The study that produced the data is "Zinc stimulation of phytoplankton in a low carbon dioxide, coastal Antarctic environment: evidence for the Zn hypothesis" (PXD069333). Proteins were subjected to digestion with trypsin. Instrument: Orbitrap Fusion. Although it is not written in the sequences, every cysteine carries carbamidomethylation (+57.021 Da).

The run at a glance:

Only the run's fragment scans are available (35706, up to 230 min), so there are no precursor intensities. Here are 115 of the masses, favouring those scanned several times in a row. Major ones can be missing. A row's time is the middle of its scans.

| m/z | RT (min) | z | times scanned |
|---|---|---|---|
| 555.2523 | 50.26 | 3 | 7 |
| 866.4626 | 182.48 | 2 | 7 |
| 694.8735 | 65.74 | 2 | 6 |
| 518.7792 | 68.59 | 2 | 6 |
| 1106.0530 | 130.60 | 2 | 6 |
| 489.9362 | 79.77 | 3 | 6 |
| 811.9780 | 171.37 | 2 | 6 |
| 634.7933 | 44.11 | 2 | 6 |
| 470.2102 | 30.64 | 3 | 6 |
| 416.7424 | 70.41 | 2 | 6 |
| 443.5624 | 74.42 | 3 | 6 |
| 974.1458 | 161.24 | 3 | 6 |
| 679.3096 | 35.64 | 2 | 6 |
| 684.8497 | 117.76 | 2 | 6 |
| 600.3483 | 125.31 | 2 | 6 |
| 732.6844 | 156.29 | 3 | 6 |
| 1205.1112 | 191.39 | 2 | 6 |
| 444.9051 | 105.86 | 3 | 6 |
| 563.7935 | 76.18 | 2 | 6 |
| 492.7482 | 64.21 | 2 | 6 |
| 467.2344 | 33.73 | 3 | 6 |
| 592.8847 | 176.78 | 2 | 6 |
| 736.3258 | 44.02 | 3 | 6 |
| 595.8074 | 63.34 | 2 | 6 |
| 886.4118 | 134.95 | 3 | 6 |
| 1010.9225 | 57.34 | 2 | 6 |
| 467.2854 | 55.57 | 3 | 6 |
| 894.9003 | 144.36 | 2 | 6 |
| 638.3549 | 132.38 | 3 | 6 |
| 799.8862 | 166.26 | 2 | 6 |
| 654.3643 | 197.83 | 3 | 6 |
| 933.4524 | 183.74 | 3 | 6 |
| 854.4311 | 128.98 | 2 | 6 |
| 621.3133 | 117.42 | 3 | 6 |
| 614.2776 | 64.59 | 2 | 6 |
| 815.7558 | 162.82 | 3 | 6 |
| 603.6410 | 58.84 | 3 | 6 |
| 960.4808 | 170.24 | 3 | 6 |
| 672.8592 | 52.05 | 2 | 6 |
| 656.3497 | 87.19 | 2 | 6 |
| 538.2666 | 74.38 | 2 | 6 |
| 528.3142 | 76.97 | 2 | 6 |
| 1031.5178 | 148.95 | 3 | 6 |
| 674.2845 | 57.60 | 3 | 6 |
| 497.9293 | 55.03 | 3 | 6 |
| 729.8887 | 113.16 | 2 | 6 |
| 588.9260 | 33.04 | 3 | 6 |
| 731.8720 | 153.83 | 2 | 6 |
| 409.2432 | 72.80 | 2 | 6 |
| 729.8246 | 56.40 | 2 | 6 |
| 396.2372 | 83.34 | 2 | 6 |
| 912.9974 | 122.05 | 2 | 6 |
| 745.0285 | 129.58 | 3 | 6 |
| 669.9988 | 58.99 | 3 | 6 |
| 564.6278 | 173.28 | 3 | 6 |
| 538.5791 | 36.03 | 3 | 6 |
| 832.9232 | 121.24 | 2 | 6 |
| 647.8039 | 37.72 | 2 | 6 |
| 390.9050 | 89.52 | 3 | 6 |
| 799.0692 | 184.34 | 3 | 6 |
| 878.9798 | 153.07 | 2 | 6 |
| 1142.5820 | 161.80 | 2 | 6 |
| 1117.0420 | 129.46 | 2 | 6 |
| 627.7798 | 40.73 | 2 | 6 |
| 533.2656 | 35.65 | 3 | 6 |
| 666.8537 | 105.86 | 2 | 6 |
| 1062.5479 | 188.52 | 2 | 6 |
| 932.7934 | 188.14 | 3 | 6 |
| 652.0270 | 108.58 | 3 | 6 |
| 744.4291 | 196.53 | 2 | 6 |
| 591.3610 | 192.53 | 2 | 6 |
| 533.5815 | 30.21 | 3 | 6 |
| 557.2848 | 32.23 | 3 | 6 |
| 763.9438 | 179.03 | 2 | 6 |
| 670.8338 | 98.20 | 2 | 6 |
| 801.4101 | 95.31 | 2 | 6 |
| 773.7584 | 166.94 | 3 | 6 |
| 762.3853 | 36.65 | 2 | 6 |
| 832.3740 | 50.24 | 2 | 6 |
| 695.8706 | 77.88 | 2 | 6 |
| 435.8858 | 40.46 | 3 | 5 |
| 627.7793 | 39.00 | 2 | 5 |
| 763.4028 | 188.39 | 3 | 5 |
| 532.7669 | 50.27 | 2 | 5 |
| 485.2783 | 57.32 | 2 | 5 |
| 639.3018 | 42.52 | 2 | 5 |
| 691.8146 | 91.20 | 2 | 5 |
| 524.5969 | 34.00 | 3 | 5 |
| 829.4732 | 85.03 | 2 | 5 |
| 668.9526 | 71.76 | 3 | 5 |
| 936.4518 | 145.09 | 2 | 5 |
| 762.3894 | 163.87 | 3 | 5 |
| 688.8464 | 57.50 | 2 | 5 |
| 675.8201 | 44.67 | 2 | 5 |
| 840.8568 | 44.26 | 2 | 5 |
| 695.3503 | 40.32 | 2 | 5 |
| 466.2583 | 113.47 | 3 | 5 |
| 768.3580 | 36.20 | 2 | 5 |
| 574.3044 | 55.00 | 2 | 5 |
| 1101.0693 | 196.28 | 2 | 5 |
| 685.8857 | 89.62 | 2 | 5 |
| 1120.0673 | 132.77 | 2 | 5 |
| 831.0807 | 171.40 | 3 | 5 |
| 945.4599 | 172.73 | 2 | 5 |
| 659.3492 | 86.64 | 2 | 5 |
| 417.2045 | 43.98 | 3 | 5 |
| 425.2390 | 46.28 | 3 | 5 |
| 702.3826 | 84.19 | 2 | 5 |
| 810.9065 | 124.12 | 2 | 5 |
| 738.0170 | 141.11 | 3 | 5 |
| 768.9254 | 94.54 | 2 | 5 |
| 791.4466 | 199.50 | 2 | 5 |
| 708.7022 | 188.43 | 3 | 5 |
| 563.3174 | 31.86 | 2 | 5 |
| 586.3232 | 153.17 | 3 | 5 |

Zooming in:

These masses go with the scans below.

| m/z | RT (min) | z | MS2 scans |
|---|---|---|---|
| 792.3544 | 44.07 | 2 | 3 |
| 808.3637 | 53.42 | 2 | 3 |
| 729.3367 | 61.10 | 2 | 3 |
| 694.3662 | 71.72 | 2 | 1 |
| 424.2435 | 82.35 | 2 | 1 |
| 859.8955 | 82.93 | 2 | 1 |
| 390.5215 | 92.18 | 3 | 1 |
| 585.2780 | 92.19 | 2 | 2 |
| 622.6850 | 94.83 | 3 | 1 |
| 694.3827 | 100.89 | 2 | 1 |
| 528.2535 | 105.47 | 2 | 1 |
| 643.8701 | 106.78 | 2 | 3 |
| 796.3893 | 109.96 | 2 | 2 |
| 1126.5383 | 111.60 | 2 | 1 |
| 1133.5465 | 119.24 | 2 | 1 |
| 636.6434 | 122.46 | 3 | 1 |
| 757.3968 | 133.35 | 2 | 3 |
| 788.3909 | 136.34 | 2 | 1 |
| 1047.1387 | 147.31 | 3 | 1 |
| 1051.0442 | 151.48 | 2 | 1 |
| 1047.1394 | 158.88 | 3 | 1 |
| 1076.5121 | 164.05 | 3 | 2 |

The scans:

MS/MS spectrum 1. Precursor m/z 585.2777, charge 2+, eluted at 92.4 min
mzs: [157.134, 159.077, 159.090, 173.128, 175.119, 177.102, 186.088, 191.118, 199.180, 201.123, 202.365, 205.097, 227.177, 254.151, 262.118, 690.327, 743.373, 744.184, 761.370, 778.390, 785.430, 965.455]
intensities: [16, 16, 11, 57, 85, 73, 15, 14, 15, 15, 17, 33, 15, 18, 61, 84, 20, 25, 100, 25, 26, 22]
First choice: GFGFAGSSFHR (99%)
Annotation: 175.119 -> y1, 690.327 -> y6, 761.370 -> y7, 965.455 -> y9, 205.097 -> b2, 262.118 -> b3, 177.102 -> a2

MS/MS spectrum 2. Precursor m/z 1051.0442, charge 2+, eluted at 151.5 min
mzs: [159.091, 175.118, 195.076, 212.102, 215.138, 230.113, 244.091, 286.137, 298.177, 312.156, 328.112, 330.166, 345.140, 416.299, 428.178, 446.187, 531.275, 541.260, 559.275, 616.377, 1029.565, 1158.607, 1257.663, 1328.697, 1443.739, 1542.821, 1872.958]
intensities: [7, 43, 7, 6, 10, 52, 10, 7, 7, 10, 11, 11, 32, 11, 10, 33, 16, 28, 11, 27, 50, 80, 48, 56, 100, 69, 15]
First choice: TQDTLVDAVENAEVAEIKR (99%)
Annotation: 175.118 -> y1, 416.299 -> y3, 616.377 -> y5, 1029.565 -> y9, 1158.607 -> y10, 1257.663 -> y11, 1443.739 -> y13, 1542.821 -> y14, 230.113 -> b2, 345.140 -> b3, 446.187 -> b4, 559.275 -> b5, 212.102 -> b2-H2O, 328.112 -> b3-NH3, 428.178 -> b4-H2O, 541.260 -> b5-H2O, 531.275 -> a5, 215.138 -> int(TL), 244.091 -> int(QD), 286.137 -> int(VDA), 312.156 -> int(DTL-H2O), 330.166 -> int(DTL)

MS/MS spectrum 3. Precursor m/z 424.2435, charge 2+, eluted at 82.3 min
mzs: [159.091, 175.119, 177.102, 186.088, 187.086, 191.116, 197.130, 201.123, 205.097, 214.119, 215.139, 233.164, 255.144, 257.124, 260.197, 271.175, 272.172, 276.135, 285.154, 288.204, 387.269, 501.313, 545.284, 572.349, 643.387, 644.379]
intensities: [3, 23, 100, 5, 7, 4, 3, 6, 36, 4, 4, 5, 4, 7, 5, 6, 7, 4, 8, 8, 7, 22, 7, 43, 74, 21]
First choice: GFAANVLR (99%)
Annotation: 175.119 -> y1, 288.204 -> y2, 387.269 -> y3, 501.313 -> y4, 572.349 -> y5, 643.387 -> y6, 205.097 -> b2, 276.135 -> b3, 271.175 -> y2-NH3, 187.086 -> b2-H2O, 177.102 -> a2, 186.088 -> int(AN), 214.119 -> int(NV), 257.124 -> int(AAN), 285.154 -> int(ANV)

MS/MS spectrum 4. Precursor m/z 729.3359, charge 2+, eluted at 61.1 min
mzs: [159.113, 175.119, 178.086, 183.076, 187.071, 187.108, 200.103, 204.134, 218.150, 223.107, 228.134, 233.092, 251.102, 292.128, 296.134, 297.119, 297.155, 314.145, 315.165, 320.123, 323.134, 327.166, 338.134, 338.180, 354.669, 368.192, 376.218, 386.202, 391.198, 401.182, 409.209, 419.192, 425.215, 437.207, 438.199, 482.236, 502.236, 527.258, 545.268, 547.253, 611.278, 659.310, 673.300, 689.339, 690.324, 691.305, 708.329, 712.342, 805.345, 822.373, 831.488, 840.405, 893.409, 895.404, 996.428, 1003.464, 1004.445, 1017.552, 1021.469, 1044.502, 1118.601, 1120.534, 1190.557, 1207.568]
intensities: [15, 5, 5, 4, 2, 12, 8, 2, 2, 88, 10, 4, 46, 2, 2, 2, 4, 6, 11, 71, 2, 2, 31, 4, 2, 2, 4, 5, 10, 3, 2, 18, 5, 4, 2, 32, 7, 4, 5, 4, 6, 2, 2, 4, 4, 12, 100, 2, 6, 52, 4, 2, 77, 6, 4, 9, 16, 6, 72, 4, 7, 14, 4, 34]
First choice: SYSVQANPEGSRY (99%)
Annotation: 338.180 -> y2, 425.215 -> y3, 482.236 -> y4, 611.278 -> y5, 708.329 -> y6, 354.669 -> y6^2+, 822.373 -> y7, 893.409 -> y8, 1021.469 -> y9, 1120.534 -> y10, 1207.568 -> y11, 251.102 -> b2, 338.134 -> b3, 437.207 -> b4, 690.324 -> y6-H2O, 691.305 -> y6-NH3, 805.345 -> y7-NH3, 438.199 -> y8-H2O^2+, 1003.464 -> y9-H2O, 1004.445 -> y9-NH3, 502.236 -> y9-H2O^2+, 233.092 -> b2-H2O, 320.123 -> b3-H2O, 419.192 -> b4-H2O, 547.253 -> b5-H2O, 223.107 -> a2, 409.209 -> a4, 159.113 -> int(SV-CO), 187.071 -> int(EG), 187.108 -> int(SV), 200.103 -> int(QA), 228.134 -> int(VQ), 297.155 -> int(SVQ-H2O), 314.145 -> int(QAN), 315.165 -> int(SVQ), 386.202 -> int(SVQA), 527.258 -> int(PEGSR)

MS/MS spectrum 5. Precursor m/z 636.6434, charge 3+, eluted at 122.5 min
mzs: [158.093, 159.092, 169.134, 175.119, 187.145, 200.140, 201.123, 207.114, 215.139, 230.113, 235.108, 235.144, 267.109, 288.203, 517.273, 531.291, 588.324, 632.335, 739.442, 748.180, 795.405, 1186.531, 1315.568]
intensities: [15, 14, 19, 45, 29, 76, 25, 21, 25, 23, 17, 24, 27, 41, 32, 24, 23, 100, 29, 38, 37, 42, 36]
First choice: no peptide assigned

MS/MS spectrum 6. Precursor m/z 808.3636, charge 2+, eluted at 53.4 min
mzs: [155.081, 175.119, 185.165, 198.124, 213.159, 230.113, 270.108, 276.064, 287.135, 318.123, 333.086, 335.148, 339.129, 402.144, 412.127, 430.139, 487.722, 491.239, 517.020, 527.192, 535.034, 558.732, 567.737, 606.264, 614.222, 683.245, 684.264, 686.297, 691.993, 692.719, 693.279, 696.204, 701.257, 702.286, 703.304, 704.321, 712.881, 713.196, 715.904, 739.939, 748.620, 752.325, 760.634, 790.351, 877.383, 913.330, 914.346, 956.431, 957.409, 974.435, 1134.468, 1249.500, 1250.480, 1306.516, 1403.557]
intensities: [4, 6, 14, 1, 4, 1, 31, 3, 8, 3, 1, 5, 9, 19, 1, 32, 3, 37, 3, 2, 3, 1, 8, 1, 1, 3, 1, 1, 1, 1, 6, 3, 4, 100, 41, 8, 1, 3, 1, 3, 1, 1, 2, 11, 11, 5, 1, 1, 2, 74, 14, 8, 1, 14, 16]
First choice: IVPGDCPSSPDGVCR (99%)
Annotation: 175.119 -> y1, 335.148 -> y2, 491.239 -> y4, 606.264 -> y5, 790.351 -> y7, 877.383 -> y8, 974.435 -> y9, 487.722 -> y9^2+, 1134.468 -> y10, 567.737 -> y10^2+, 1249.500 -> y11, 1306.516 -> y12, 1403.557 -> y13, 702.286 -> y13^2+, 213.159 -> b2, 318.123 -> y2-NH3, 686.297 -> y6-NH3, 956.431 -> y9-H2O, 957.409 -> y9-NH3, 558.732 -> y10-H2O^2+, 693.279 -> y13-H2O^2+, 185.165 -> a2, 155.081 -> int(PG), 270.108 -> int(PGD), 276.064 -> int(DC), 333.086 -> int(GDC), 430.139 -> int(PGDC), 527.192 -> int(PGDCP), 614.222 -> int(PGDCPS)

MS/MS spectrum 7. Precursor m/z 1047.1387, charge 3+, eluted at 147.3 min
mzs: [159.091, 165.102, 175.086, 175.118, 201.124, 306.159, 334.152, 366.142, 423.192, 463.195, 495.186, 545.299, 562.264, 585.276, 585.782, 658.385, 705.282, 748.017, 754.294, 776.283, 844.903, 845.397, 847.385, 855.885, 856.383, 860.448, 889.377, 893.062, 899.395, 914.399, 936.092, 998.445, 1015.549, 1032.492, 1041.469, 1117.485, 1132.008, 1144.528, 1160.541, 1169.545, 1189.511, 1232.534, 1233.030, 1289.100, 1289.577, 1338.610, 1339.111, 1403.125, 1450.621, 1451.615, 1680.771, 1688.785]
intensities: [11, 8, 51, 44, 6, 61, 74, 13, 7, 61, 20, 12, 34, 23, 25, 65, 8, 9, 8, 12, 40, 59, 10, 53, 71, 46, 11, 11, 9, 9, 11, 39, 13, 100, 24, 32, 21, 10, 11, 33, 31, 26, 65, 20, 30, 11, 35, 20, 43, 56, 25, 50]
First choice: FWEVM[+15.9949]SDEHGVDPTGTYHGDSDLQLER with an M+3 precursor (80%) or FWEVMSDEH[+15.9949]GVDPTGTYHGDSDLQLER with an M+3 precursor (10%)
Annotation, assuming the first: 175.118 -> y1, 545.299 -> y4, 658.385 -> y5, 860.448 -> y7, 1032.492 -> y9, 1169.545 -> y10, 585.276 -> y10^2+, 1688.785 -> y15, 844.903 -> y15^2+, 334.152 -> b2, 463.195 -> b3, 562.264 -> b4, 306.159 -> a2, 159.091 -> imm W, 585.782 -> y10^2+ M+1

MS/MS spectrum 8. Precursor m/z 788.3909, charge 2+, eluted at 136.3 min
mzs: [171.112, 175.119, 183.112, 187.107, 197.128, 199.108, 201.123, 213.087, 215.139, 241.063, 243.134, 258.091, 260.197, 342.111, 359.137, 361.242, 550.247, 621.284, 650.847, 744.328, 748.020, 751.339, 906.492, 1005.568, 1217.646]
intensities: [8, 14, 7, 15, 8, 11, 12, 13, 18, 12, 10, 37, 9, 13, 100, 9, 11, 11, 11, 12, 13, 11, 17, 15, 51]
First choice: CPTPDVSMVDLTIK (90%)
Annotation: 260.197 -> y2, 361.242 -> y3, 906.492 -> y8, 1005.568 -> y9, 1217.646 -> y11, 258.091 -> b2, 359.137 -> b3, 650.847 -> y12-H2O^2+, 171.112 -> int(PT-CO), 187.107 -> int(VS), 197.128 -> int(LT-H2O), 199.108 -> int(PT), 213.087 -> int(PD), 215.139 -> int(LT)

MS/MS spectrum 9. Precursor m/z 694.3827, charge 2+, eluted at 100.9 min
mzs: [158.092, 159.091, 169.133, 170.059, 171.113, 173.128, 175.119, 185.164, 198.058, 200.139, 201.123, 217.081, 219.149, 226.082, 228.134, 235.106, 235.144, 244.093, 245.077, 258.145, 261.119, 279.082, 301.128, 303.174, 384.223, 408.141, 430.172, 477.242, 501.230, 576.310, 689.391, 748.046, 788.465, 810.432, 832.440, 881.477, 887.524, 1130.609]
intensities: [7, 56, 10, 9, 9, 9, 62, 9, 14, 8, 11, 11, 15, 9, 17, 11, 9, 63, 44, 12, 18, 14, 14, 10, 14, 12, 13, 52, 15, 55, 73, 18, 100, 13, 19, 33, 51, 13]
First choice: SGINEVVLVGGSTR (99%)
Annotation: 175.119 -> y1, 477.242 -> y5, 576.310 -> y6, 689.391 -> y7, 788.465 -> y8, 887.524 -> y9, 1130.609 -> y11, 258.145 -> b3, 501.230 -> b5, 158.092 -> y1-NH3, 171.113 -> int(GI), 200.139 -> int(IN-CO), 226.082 -> int(NE-H2O), 228.134 -> int(IN), 244.093 -> int(NE)

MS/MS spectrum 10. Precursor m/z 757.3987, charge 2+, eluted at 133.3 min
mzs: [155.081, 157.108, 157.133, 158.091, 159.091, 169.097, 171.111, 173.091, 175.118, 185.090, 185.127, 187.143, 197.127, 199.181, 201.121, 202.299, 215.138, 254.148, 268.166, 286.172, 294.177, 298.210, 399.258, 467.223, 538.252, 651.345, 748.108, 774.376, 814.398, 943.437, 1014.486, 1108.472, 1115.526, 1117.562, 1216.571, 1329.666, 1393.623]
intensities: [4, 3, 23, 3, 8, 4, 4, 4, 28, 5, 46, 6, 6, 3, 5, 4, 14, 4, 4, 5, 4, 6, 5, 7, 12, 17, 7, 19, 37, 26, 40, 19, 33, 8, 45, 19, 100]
First choice: LALTTAEYLAYER (99%)
Annotation: 175.118 -> y1, 467.223 -> y3, 538.252 -> y4, 651.345 -> y5, 814.398 -> y6, 943.437 -> y7, 1014.486 -> y8, 1115.526 -> y9, 1216.571 -> y10, 1329.666 -> y11, 185.127 -> b2, 298.210 -> b3, 399.258 -> b4, 157.108 -> y1-H2O, 158.091 -> y1-NH3, 157.133 -> a2, 155.081 -> int(TA-H2O), 173.091 -> int(TA), 187.143 -> int(LT-CO), 197.127 -> int(LT-H2O), 215.138 -> int(LT), 268.166 -> int(ALT-H2O), 286.172 -> int(ALT)

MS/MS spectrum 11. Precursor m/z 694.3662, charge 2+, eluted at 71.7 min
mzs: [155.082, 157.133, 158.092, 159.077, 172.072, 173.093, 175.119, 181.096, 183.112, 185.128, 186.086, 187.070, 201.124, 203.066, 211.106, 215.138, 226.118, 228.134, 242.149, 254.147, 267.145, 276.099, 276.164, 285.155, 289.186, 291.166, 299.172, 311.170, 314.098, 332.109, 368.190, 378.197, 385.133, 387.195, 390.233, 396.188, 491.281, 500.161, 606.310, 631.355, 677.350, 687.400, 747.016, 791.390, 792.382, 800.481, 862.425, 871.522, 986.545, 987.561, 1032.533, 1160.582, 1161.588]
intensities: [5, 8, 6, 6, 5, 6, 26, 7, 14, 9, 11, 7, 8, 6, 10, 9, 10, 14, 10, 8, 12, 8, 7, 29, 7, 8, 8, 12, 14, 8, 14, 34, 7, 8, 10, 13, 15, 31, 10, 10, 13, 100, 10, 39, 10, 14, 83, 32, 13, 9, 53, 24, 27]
First choice: LNGAGLANADLSGSK (99%)
Annotation: 291.166 -> y3, 378.197 -> y4, 491.281 -> y5, 606.310 -> y6, 677.350 -> y7, 791.390 -> y8, 862.425 -> y9, 1032.533 -> y11, 1160.582 -> y13, 228.134 -> b2, 285.155 -> b3, 387.195 -> y8-H2O^2+, 211.106 -> b2-NH3, 267.145 -> b3-H2O, 396.188 -> b5-NH3, 157.133 -> int(LA-CO), 158.092 -> int(AN-CO), 159.077 -> int(AD-CO), 172.072 -> int(NG), 183.112 -> int(LS-H2O), 185.128 -> int(LA), 186.086 -> int(AN), 187.070 -> int(AD), 201.124 -> int(LS), 242.149 -> int(AGL), 299.172 -> int(LAN), 1161.588 -> y13 M+1

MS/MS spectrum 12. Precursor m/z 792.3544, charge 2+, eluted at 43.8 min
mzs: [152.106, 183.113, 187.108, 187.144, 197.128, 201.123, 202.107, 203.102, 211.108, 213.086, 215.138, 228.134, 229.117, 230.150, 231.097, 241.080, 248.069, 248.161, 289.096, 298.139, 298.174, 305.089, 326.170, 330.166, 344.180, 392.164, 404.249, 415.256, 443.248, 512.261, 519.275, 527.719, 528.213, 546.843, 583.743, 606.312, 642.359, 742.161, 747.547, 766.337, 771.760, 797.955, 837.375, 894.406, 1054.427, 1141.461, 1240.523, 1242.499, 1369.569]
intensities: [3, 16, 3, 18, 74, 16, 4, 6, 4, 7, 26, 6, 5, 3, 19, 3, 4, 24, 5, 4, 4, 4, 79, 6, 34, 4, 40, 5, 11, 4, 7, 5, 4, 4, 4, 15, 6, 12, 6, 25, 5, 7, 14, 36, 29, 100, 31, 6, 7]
First choice: LTEVSCGACSDGVTK (99%)
Annotation: 248.161 -> y2, 404.249 -> y4, 519.275 -> y5, 606.312 -> y6, 766.337 -> y7, 837.375 -> y8, 894.406 -> y9, 1054.427 -> y10, 527.719 -> y10^2+, 1141.461 -> y11, 1240.523 -> y12, 1369.569 -> y13, 215.138 -> b2, 344.180 -> b3, 443.248 -> b4, 230.150 -> y2-H2O, 197.128 -> b2-H2O, 326.170 -> b3-H2O, 187.144 -> a2, 415.256 -> a4, 183.113 -> int(VT-H2O), 187.108 -> int(VS), 201.123 -> int(VT), 203.102 -> int(TE-CO), 211.108 -> int(EV-H2O), 213.086 -> int(TE-H2O), 229.117 -> int(EV), 231.097 -> int(TE), 248.069 -> int(SC), 289.096 -> int(CGA), 305.089 -> int(SCG), 330.166 -> int(TEV)

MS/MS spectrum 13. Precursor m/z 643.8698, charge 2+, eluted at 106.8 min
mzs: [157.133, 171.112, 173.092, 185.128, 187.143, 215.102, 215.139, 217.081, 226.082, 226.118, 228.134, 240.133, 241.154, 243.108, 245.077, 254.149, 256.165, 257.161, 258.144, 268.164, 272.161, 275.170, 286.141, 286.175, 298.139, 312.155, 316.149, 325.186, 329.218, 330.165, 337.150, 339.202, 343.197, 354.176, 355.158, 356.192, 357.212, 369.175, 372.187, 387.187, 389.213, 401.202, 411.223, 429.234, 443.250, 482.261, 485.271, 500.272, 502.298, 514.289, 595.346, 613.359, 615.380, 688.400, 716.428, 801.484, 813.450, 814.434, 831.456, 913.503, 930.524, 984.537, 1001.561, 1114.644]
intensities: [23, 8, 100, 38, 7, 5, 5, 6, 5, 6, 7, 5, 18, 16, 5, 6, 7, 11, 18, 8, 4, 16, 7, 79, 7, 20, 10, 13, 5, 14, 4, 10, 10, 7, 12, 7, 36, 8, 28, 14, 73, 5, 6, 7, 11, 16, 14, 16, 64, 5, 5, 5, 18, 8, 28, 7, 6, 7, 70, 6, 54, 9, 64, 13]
First choice: TAIAVDTILNQK (99%)
Annotation: 275.170 -> y2, 389.213 -> y3, 502.298 -> y4, 615.380 -> y5, 716.428 -> y6, 831.456 -> y7, 930.524 -> y8, 1001.561 -> y9, 1114.644 -> y10, 173.092 -> b2, 286.175 -> b3, 357.212 -> b4, 257.161 -> y2-H2O, 258.144 -> y2-NH3, 372.187 -> y3-NH3, 485.271 -> y4-NH3, 813.450 -> y7-H2O, 814.434 -> y7-NH3, 913.503 -> y8-NH3, 984.537 -> y9-NH3, 268.164 -> b3-H2O, 339.202 -> b4-H2O, 329.218 -> a4, 157.133 -> int(AI-CO), 171.112 -> int(AV), 185.128 -> int(AI), 187.143 -> int(TI-CO), 215.102 -> int(VD), 215.139 -> int(TI), 217.081 -> int(DT), 228.134 -> int(LN), 243.108 -> int(NQ), 256.165 -> int(AIA), 286.141 -> int(AVD), 298.139 -> int(VDT-H2O), 312.155 -> int(DTI-H2O), 316.149 -> int(VDT), 330.165 -> int(DTI), 356.192 -> int(LNQ), 387.187 -> int(AVDT), 429.234 -> int(VDTI), 443.250 -> int(DTIL)

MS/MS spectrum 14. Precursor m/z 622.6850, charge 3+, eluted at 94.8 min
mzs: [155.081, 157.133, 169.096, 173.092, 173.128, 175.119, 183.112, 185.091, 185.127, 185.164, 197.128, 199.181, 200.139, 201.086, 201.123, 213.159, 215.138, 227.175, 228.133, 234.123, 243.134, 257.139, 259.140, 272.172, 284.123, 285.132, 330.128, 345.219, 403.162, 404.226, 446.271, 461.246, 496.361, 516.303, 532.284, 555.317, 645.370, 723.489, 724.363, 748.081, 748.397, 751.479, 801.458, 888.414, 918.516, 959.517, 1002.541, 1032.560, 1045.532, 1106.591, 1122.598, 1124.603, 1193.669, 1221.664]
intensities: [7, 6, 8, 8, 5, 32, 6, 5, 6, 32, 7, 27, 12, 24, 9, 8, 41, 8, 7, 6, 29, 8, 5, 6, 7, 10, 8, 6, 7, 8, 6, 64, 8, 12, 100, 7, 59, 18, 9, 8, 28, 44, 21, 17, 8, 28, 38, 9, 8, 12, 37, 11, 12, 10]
First choice: LILRPSAPGCGVIAGGATR (99%)
Annotation: 175.119 -> y1, 404.226 -> y4, 461.246 -> y5, 532.284 -> y6, 645.370 -> y7, 801.458 -> y9, 227.175 -> b2, 496.361 -> b4, 751.479 -> b7, 1122.598 -> b11, 1221.664 -> b12, 259.140 -> y2-NH3, 199.181 -> a2, 723.489 -> a7, 155.081 -> int(PG), 157.133 -> int(IA-CO), 169.096 -> int(AP), 173.092 -> int(AT), 185.091 -> int(PS), 185.127 -> int(IA), 185.164 -> int(VI-CO), 213.159 -> int(VI)

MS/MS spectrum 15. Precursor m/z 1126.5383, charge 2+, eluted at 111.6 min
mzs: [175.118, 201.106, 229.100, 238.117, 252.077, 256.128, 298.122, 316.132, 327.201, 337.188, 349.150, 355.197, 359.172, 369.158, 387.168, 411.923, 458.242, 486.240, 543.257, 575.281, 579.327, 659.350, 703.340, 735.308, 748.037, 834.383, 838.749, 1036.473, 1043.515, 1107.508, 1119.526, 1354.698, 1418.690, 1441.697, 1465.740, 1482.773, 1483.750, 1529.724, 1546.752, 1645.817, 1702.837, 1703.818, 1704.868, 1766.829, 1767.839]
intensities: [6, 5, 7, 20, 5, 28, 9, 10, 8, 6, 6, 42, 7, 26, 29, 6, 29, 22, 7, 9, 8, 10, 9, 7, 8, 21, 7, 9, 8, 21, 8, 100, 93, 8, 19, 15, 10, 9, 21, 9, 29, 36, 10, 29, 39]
First choice: MPSAVGYQPTLATEM[+15.9949]GGLQER (99%)
Annotation: 175.118 -> y1, 659.350 -> y6, 1036.473 -> y9, 1107.508 -> y10, 1418.690 -> y13, 1546.752 -> y14, 1766.829 -> y16, 229.100 -> b2, 316.132 -> b3, 387.168 -> b4, 486.240 -> b5, 543.257 -> b6, 834.383 -> b8, 1043.515 -> y10-CH4SO, 1354.698 -> y13-CH4SO, 1529.724 -> y14-NH3, 1645.817 -> y15-CH4SO, 1702.837 -> y16-CH4SO, 298.122 -> b3-H2O, 369.158 -> b4-H2O, 201.106 -> a2, 359.172 -> a4, 458.242 -> a5, 238.117 -> int(PSA-H2O), 256.128 -> int(PSA), 349.150 -> int(GYQ), 355.197 -> int(PSAV), 575.281 -> int(PSAVGY), 1767.839 -> y16 M+1

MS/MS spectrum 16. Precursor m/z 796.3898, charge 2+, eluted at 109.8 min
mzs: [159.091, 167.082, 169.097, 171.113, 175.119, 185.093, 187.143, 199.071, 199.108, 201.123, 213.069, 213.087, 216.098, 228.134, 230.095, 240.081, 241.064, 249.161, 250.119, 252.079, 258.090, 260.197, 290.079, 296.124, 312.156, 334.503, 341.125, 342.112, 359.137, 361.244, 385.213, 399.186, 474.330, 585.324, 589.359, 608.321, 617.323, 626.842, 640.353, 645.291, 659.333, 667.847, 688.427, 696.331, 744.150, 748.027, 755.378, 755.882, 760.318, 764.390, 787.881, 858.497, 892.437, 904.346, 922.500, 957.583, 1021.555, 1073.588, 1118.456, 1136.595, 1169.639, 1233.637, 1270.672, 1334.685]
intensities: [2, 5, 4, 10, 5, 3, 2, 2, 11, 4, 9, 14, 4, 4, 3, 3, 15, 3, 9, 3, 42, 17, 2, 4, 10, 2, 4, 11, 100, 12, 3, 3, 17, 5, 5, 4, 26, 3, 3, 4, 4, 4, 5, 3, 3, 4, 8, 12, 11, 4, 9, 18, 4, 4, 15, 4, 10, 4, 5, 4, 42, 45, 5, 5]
Relative to scan 8, this peptide measures about 16.00 Da heavier. The peaks in common include scan 8's b2, b3, y2 and y3. Shifted by that mass: that scan's y8 to 922.500, y9 to 1021.555, y11 to 1233.637.
First choice: CPTPDVSM[+15.9949]VDLTIK (99%)
Annotation: 260.197 -> y2, 361.244 -> y3, 474.330 -> y4, 589.359 -> y5, 688.427 -> y6, 922.500 -> y8, 1021.555 -> y9, 1136.595 -> y10, 1233.637 -> y11, 617.323 -> y11^2+, 1334.685 -> y12, 667.847 -> y12^2+, 258.090 -> b2, 359.137 -> b3, 904.346 -> b8, 1118.456 -> b10, 858.497 -> y8-CH4SO, 1169.639 -> y11-CH4SO, 585.324 -> y11-CH4SO^2+, 608.321 -> y11-H2O^2+, 659.333 -> y12-NH3^2+, 240.081 -> b2-H2O, 341.125 -> b3-H2O, 230.095 -> a2, 764.390 -> parent-CH4SO^2+, 787.881 -> parent-NH3^2+, 171.113 -> int(PT-CO), 185.093 -> int(PD-CO), 199.108 -> int(PT), 213.087 -> int(PD), 312.156 -> int(PDV), 399.186 -> int(PDVS), 645.291 -> int(PDVSM[+15.9949]V)

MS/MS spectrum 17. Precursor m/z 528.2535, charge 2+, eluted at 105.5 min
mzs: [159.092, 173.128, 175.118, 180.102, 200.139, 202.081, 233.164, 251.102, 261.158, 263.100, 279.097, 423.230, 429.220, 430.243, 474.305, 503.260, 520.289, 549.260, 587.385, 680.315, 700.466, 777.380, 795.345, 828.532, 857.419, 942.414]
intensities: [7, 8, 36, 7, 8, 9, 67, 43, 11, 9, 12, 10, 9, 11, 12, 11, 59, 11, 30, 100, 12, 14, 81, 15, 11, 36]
First choice: LFDCPTFR (99%)
Annotation: 175.118 -> y1, 423.230 -> y3, 520.289 -> y4, 680.315 -> y5, 795.345 -> y6, 942.414 -> y7, 261.158 -> b2, 503.260 -> y4-NH3, 233.164 -> a2, 263.100 -> int(FD)

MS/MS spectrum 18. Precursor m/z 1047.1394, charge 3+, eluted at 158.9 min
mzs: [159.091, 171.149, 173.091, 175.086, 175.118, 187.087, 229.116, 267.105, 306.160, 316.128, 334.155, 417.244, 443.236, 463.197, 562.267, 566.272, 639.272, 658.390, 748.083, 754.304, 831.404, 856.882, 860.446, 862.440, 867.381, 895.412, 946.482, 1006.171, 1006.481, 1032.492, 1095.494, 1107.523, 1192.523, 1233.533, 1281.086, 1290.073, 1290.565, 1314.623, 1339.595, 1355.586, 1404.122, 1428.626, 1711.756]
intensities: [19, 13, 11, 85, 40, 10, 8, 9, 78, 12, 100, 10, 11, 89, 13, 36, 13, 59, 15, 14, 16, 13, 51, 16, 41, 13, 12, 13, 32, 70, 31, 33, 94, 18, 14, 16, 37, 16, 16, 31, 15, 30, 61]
First choice: FWEVM[+15.9949]SDEHGVDPTGTYHGDSDLQLER with an M+3 precursor (70%) or FWEVMSDEHGVDP[+15.9949]TGTYHGDSDLQLER with an M+3 precursor (10%) or FWEVMSDEHGVDPTGTYH[+15.9949]GDSDLQLER with an M+3 precursor (5%) or FWEVMSDEH[+15.9949]GVDPTGTYHGDSDLQLER with an M+3 precursor (5%)
Annotation, assuming the first: 175.118 -> y1, 417.244 -> y3, 658.390 -> y5, 860.446 -> y7, 1032.492 -> y9, 334.155 -> b2, 463.197 -> b3, 562.267 -> b4, 306.160 -> a2, 229.116 -> int(EV), 316.128 -> int(WE), 159.091 -> imm W

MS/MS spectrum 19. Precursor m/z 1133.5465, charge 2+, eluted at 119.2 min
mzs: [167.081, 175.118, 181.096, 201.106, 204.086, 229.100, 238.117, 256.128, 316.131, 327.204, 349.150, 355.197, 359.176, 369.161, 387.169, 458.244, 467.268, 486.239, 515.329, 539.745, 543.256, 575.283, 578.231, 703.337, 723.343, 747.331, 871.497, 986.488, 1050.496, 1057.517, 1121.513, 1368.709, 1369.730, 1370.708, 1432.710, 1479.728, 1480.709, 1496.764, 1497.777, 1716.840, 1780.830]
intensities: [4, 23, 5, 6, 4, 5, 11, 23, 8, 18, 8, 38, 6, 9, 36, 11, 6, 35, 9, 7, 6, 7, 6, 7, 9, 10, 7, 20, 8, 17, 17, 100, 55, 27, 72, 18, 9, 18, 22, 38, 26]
First choice: MPSAVGYQPTLATEM[+15.9949]GALQER (35%) or MPSAVGYQPTLATEMGSLQER (30%) or MPSAVGYQPTLATEM[+15.9949]GGLQE[+14.0157]R (10%) or MPSAVGYQPTLATE[+14.0157]M[+15.9949]GGLQER (10%)
Annotation, assuming the first: 175.118 -> y1, 1050.496 -> y9, 1121.513 -> y10, 1432.710 -> y13, 1780.830 -> y16, 229.100 -> b2, 316.131 -> b3, 387.169 -> b4, 486.239 -> b5, 543.256 -> b6, 986.488 -> y9-CH4SO, 1368.709 -> y13-CH4SO, 1496.764 -> y14-CH4SO, 1716.840 -> y16-CH4SO, 369.161 -> b4-H2O, 201.106 -> a2, 359.176 -> a4, 458.244 -> a5, 238.117 -> int(PSA-H2O), 256.128 -> int(PSA), 349.150 -> int(GYQ), 355.197 -> int(PSAV), 575.283 -> int(PSAVGY), 1497.777 -> y14-CH4SO M+1

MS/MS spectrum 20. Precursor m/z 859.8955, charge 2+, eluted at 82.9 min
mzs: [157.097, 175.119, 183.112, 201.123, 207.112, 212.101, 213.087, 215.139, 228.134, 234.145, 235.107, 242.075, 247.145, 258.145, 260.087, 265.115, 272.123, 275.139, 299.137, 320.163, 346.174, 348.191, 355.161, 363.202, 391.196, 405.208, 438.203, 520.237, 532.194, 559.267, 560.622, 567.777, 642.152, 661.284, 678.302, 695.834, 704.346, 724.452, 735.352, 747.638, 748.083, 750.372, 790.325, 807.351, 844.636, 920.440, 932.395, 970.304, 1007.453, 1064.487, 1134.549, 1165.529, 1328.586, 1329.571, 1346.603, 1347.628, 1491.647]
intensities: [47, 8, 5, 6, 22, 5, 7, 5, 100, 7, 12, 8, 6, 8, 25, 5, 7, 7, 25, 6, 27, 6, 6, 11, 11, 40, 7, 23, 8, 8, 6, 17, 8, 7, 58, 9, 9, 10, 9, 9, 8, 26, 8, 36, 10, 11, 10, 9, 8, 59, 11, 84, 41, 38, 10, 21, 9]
First choice: GVAYYTGSLEGTDGNSK (99%)
Annotation: 234.145 -> y2, 348.191 -> y3, 405.208 -> y4, 520.237 -> y5, 678.302 -> y7, 807.351 -> y8, 920.440 -> y9, 1007.453 -> y10, 1064.487 -> y11, 1165.529 -> y12, 1328.586 -> y13, 1491.647 -> y14, 157.097 -> b2, 228.134 -> b3, 391.196 -> b4, 661.284 -> y7-NH3, 790.325 -> y8-NH3, 363.202 -> a4, 183.112 -> int(SL-H2O), 201.123 -> int(SL), 207.112 -> int(AY-CO), 235.107 -> int(AY), 258.145 -> int(GSL), 265.115 -> int(YT)

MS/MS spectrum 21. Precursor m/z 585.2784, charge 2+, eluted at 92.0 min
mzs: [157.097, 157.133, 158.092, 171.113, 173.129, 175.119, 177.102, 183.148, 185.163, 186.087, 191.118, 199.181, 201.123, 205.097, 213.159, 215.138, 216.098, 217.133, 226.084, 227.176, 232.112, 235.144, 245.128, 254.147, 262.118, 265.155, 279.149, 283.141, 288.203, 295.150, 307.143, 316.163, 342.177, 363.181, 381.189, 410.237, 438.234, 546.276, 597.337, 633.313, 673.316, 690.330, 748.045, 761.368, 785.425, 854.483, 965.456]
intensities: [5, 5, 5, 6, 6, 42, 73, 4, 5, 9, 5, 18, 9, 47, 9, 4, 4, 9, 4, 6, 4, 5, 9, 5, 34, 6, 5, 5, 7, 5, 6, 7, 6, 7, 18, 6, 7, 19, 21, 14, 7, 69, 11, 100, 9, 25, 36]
The same precursor as scan 1 and at about the same time. Recurring here: scan 1's b2, b3, y1, y6, y7 and y9.
First choice: GFGFAGSSFHR (99%)
Annotation: 175.119 -> y1, 546.276 -> y4, 633.313 -> y5, 690.330 -> y6, 761.368 -> y7, 381.189 -> y7^2+, 965.456 -> y9, 205.097 -> b2, 262.118 -> b3, 158.092 -> y1-NH3, 295.150 -> y2-NH3, 177.102 -> a2, 216.098 -> int(AGS)

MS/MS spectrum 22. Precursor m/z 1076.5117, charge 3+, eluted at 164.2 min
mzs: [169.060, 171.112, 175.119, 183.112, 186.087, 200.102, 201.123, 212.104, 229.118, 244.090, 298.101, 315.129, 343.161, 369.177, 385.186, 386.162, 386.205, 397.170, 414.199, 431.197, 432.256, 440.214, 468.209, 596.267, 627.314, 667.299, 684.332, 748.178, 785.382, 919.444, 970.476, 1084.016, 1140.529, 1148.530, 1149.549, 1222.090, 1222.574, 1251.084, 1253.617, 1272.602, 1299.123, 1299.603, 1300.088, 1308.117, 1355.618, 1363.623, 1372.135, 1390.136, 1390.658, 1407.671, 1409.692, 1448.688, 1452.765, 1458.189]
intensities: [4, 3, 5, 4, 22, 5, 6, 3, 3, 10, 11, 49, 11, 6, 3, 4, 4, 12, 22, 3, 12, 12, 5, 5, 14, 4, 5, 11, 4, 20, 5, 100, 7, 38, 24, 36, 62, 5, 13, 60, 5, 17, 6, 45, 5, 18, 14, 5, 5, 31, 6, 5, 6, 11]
First choice: no reliable match

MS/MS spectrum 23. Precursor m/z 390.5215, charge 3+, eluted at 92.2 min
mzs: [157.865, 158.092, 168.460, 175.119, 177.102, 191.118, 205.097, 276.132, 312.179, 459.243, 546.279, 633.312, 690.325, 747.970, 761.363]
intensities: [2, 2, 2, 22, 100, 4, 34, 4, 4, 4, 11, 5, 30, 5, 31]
The same neutral mass as scan 21, at another charge and at about the same time. The peaks in common include that scan's b2, y1, y4, y5, y6 and y7.
First choice: GFGFAGSSFHR (99%)
Annotation: 175.119 -> y1, 312.179 -> y2, 459.243 -> y3, 546.279 -> y4, 633.312 -> y5, 690.325 -> y6, 761.363 -> y7, 205.097 -> b2, 158.092 -> y1-NH3, 177.102 -> a2, 276.132 -> int(GFA)

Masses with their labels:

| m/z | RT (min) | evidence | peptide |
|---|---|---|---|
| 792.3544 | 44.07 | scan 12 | LTEVSCGACSDGVTK |
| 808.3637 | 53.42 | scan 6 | IVPGDCPSSPDGVCR |
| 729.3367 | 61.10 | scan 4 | SYSVQANPEGSRY |
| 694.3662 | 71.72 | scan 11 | LNGAGLANADLSGSK |
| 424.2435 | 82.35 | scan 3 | GFAANVLR |
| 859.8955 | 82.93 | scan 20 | GVAYYTGSLEGTDGNSK |
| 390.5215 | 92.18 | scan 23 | GFGFAGSSFHR |
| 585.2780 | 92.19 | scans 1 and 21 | GFGFAGSSFHR |
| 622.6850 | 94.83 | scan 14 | LILRPSAPGCGVIAGGATR |
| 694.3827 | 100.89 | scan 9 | SGINEVVLVGGSTR |
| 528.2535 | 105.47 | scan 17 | LFDCPTFR |
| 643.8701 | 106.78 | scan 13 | TAIAVDTILNQK |
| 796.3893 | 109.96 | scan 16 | CPTPDVSM[+15.9949]VDLTIK |
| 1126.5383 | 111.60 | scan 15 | MPSAVGYQPTLATEM[+15.9949]GGLQER |
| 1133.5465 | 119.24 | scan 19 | MPSAVGYQPTLATEM[+15.9949]GALQER (only a guess) |
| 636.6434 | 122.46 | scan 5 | unassigned |
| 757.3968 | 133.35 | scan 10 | LALTTAEYLAYER |
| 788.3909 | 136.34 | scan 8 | CPTPDVSMVDLTIK |
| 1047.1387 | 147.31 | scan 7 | FWEVM[+15.9949]SDEHGVDPTGTYHGDSDLQLER with an M+3 precursor (site uncertain) |
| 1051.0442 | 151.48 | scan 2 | TQDTLVDAVENAEVAEIKR |
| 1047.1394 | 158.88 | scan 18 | FWEVM[+15.9949]SDEHGVDPTGTYHGDSDLQLER with an M+3 precursor (site uncertain) |
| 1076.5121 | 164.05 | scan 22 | unassigned |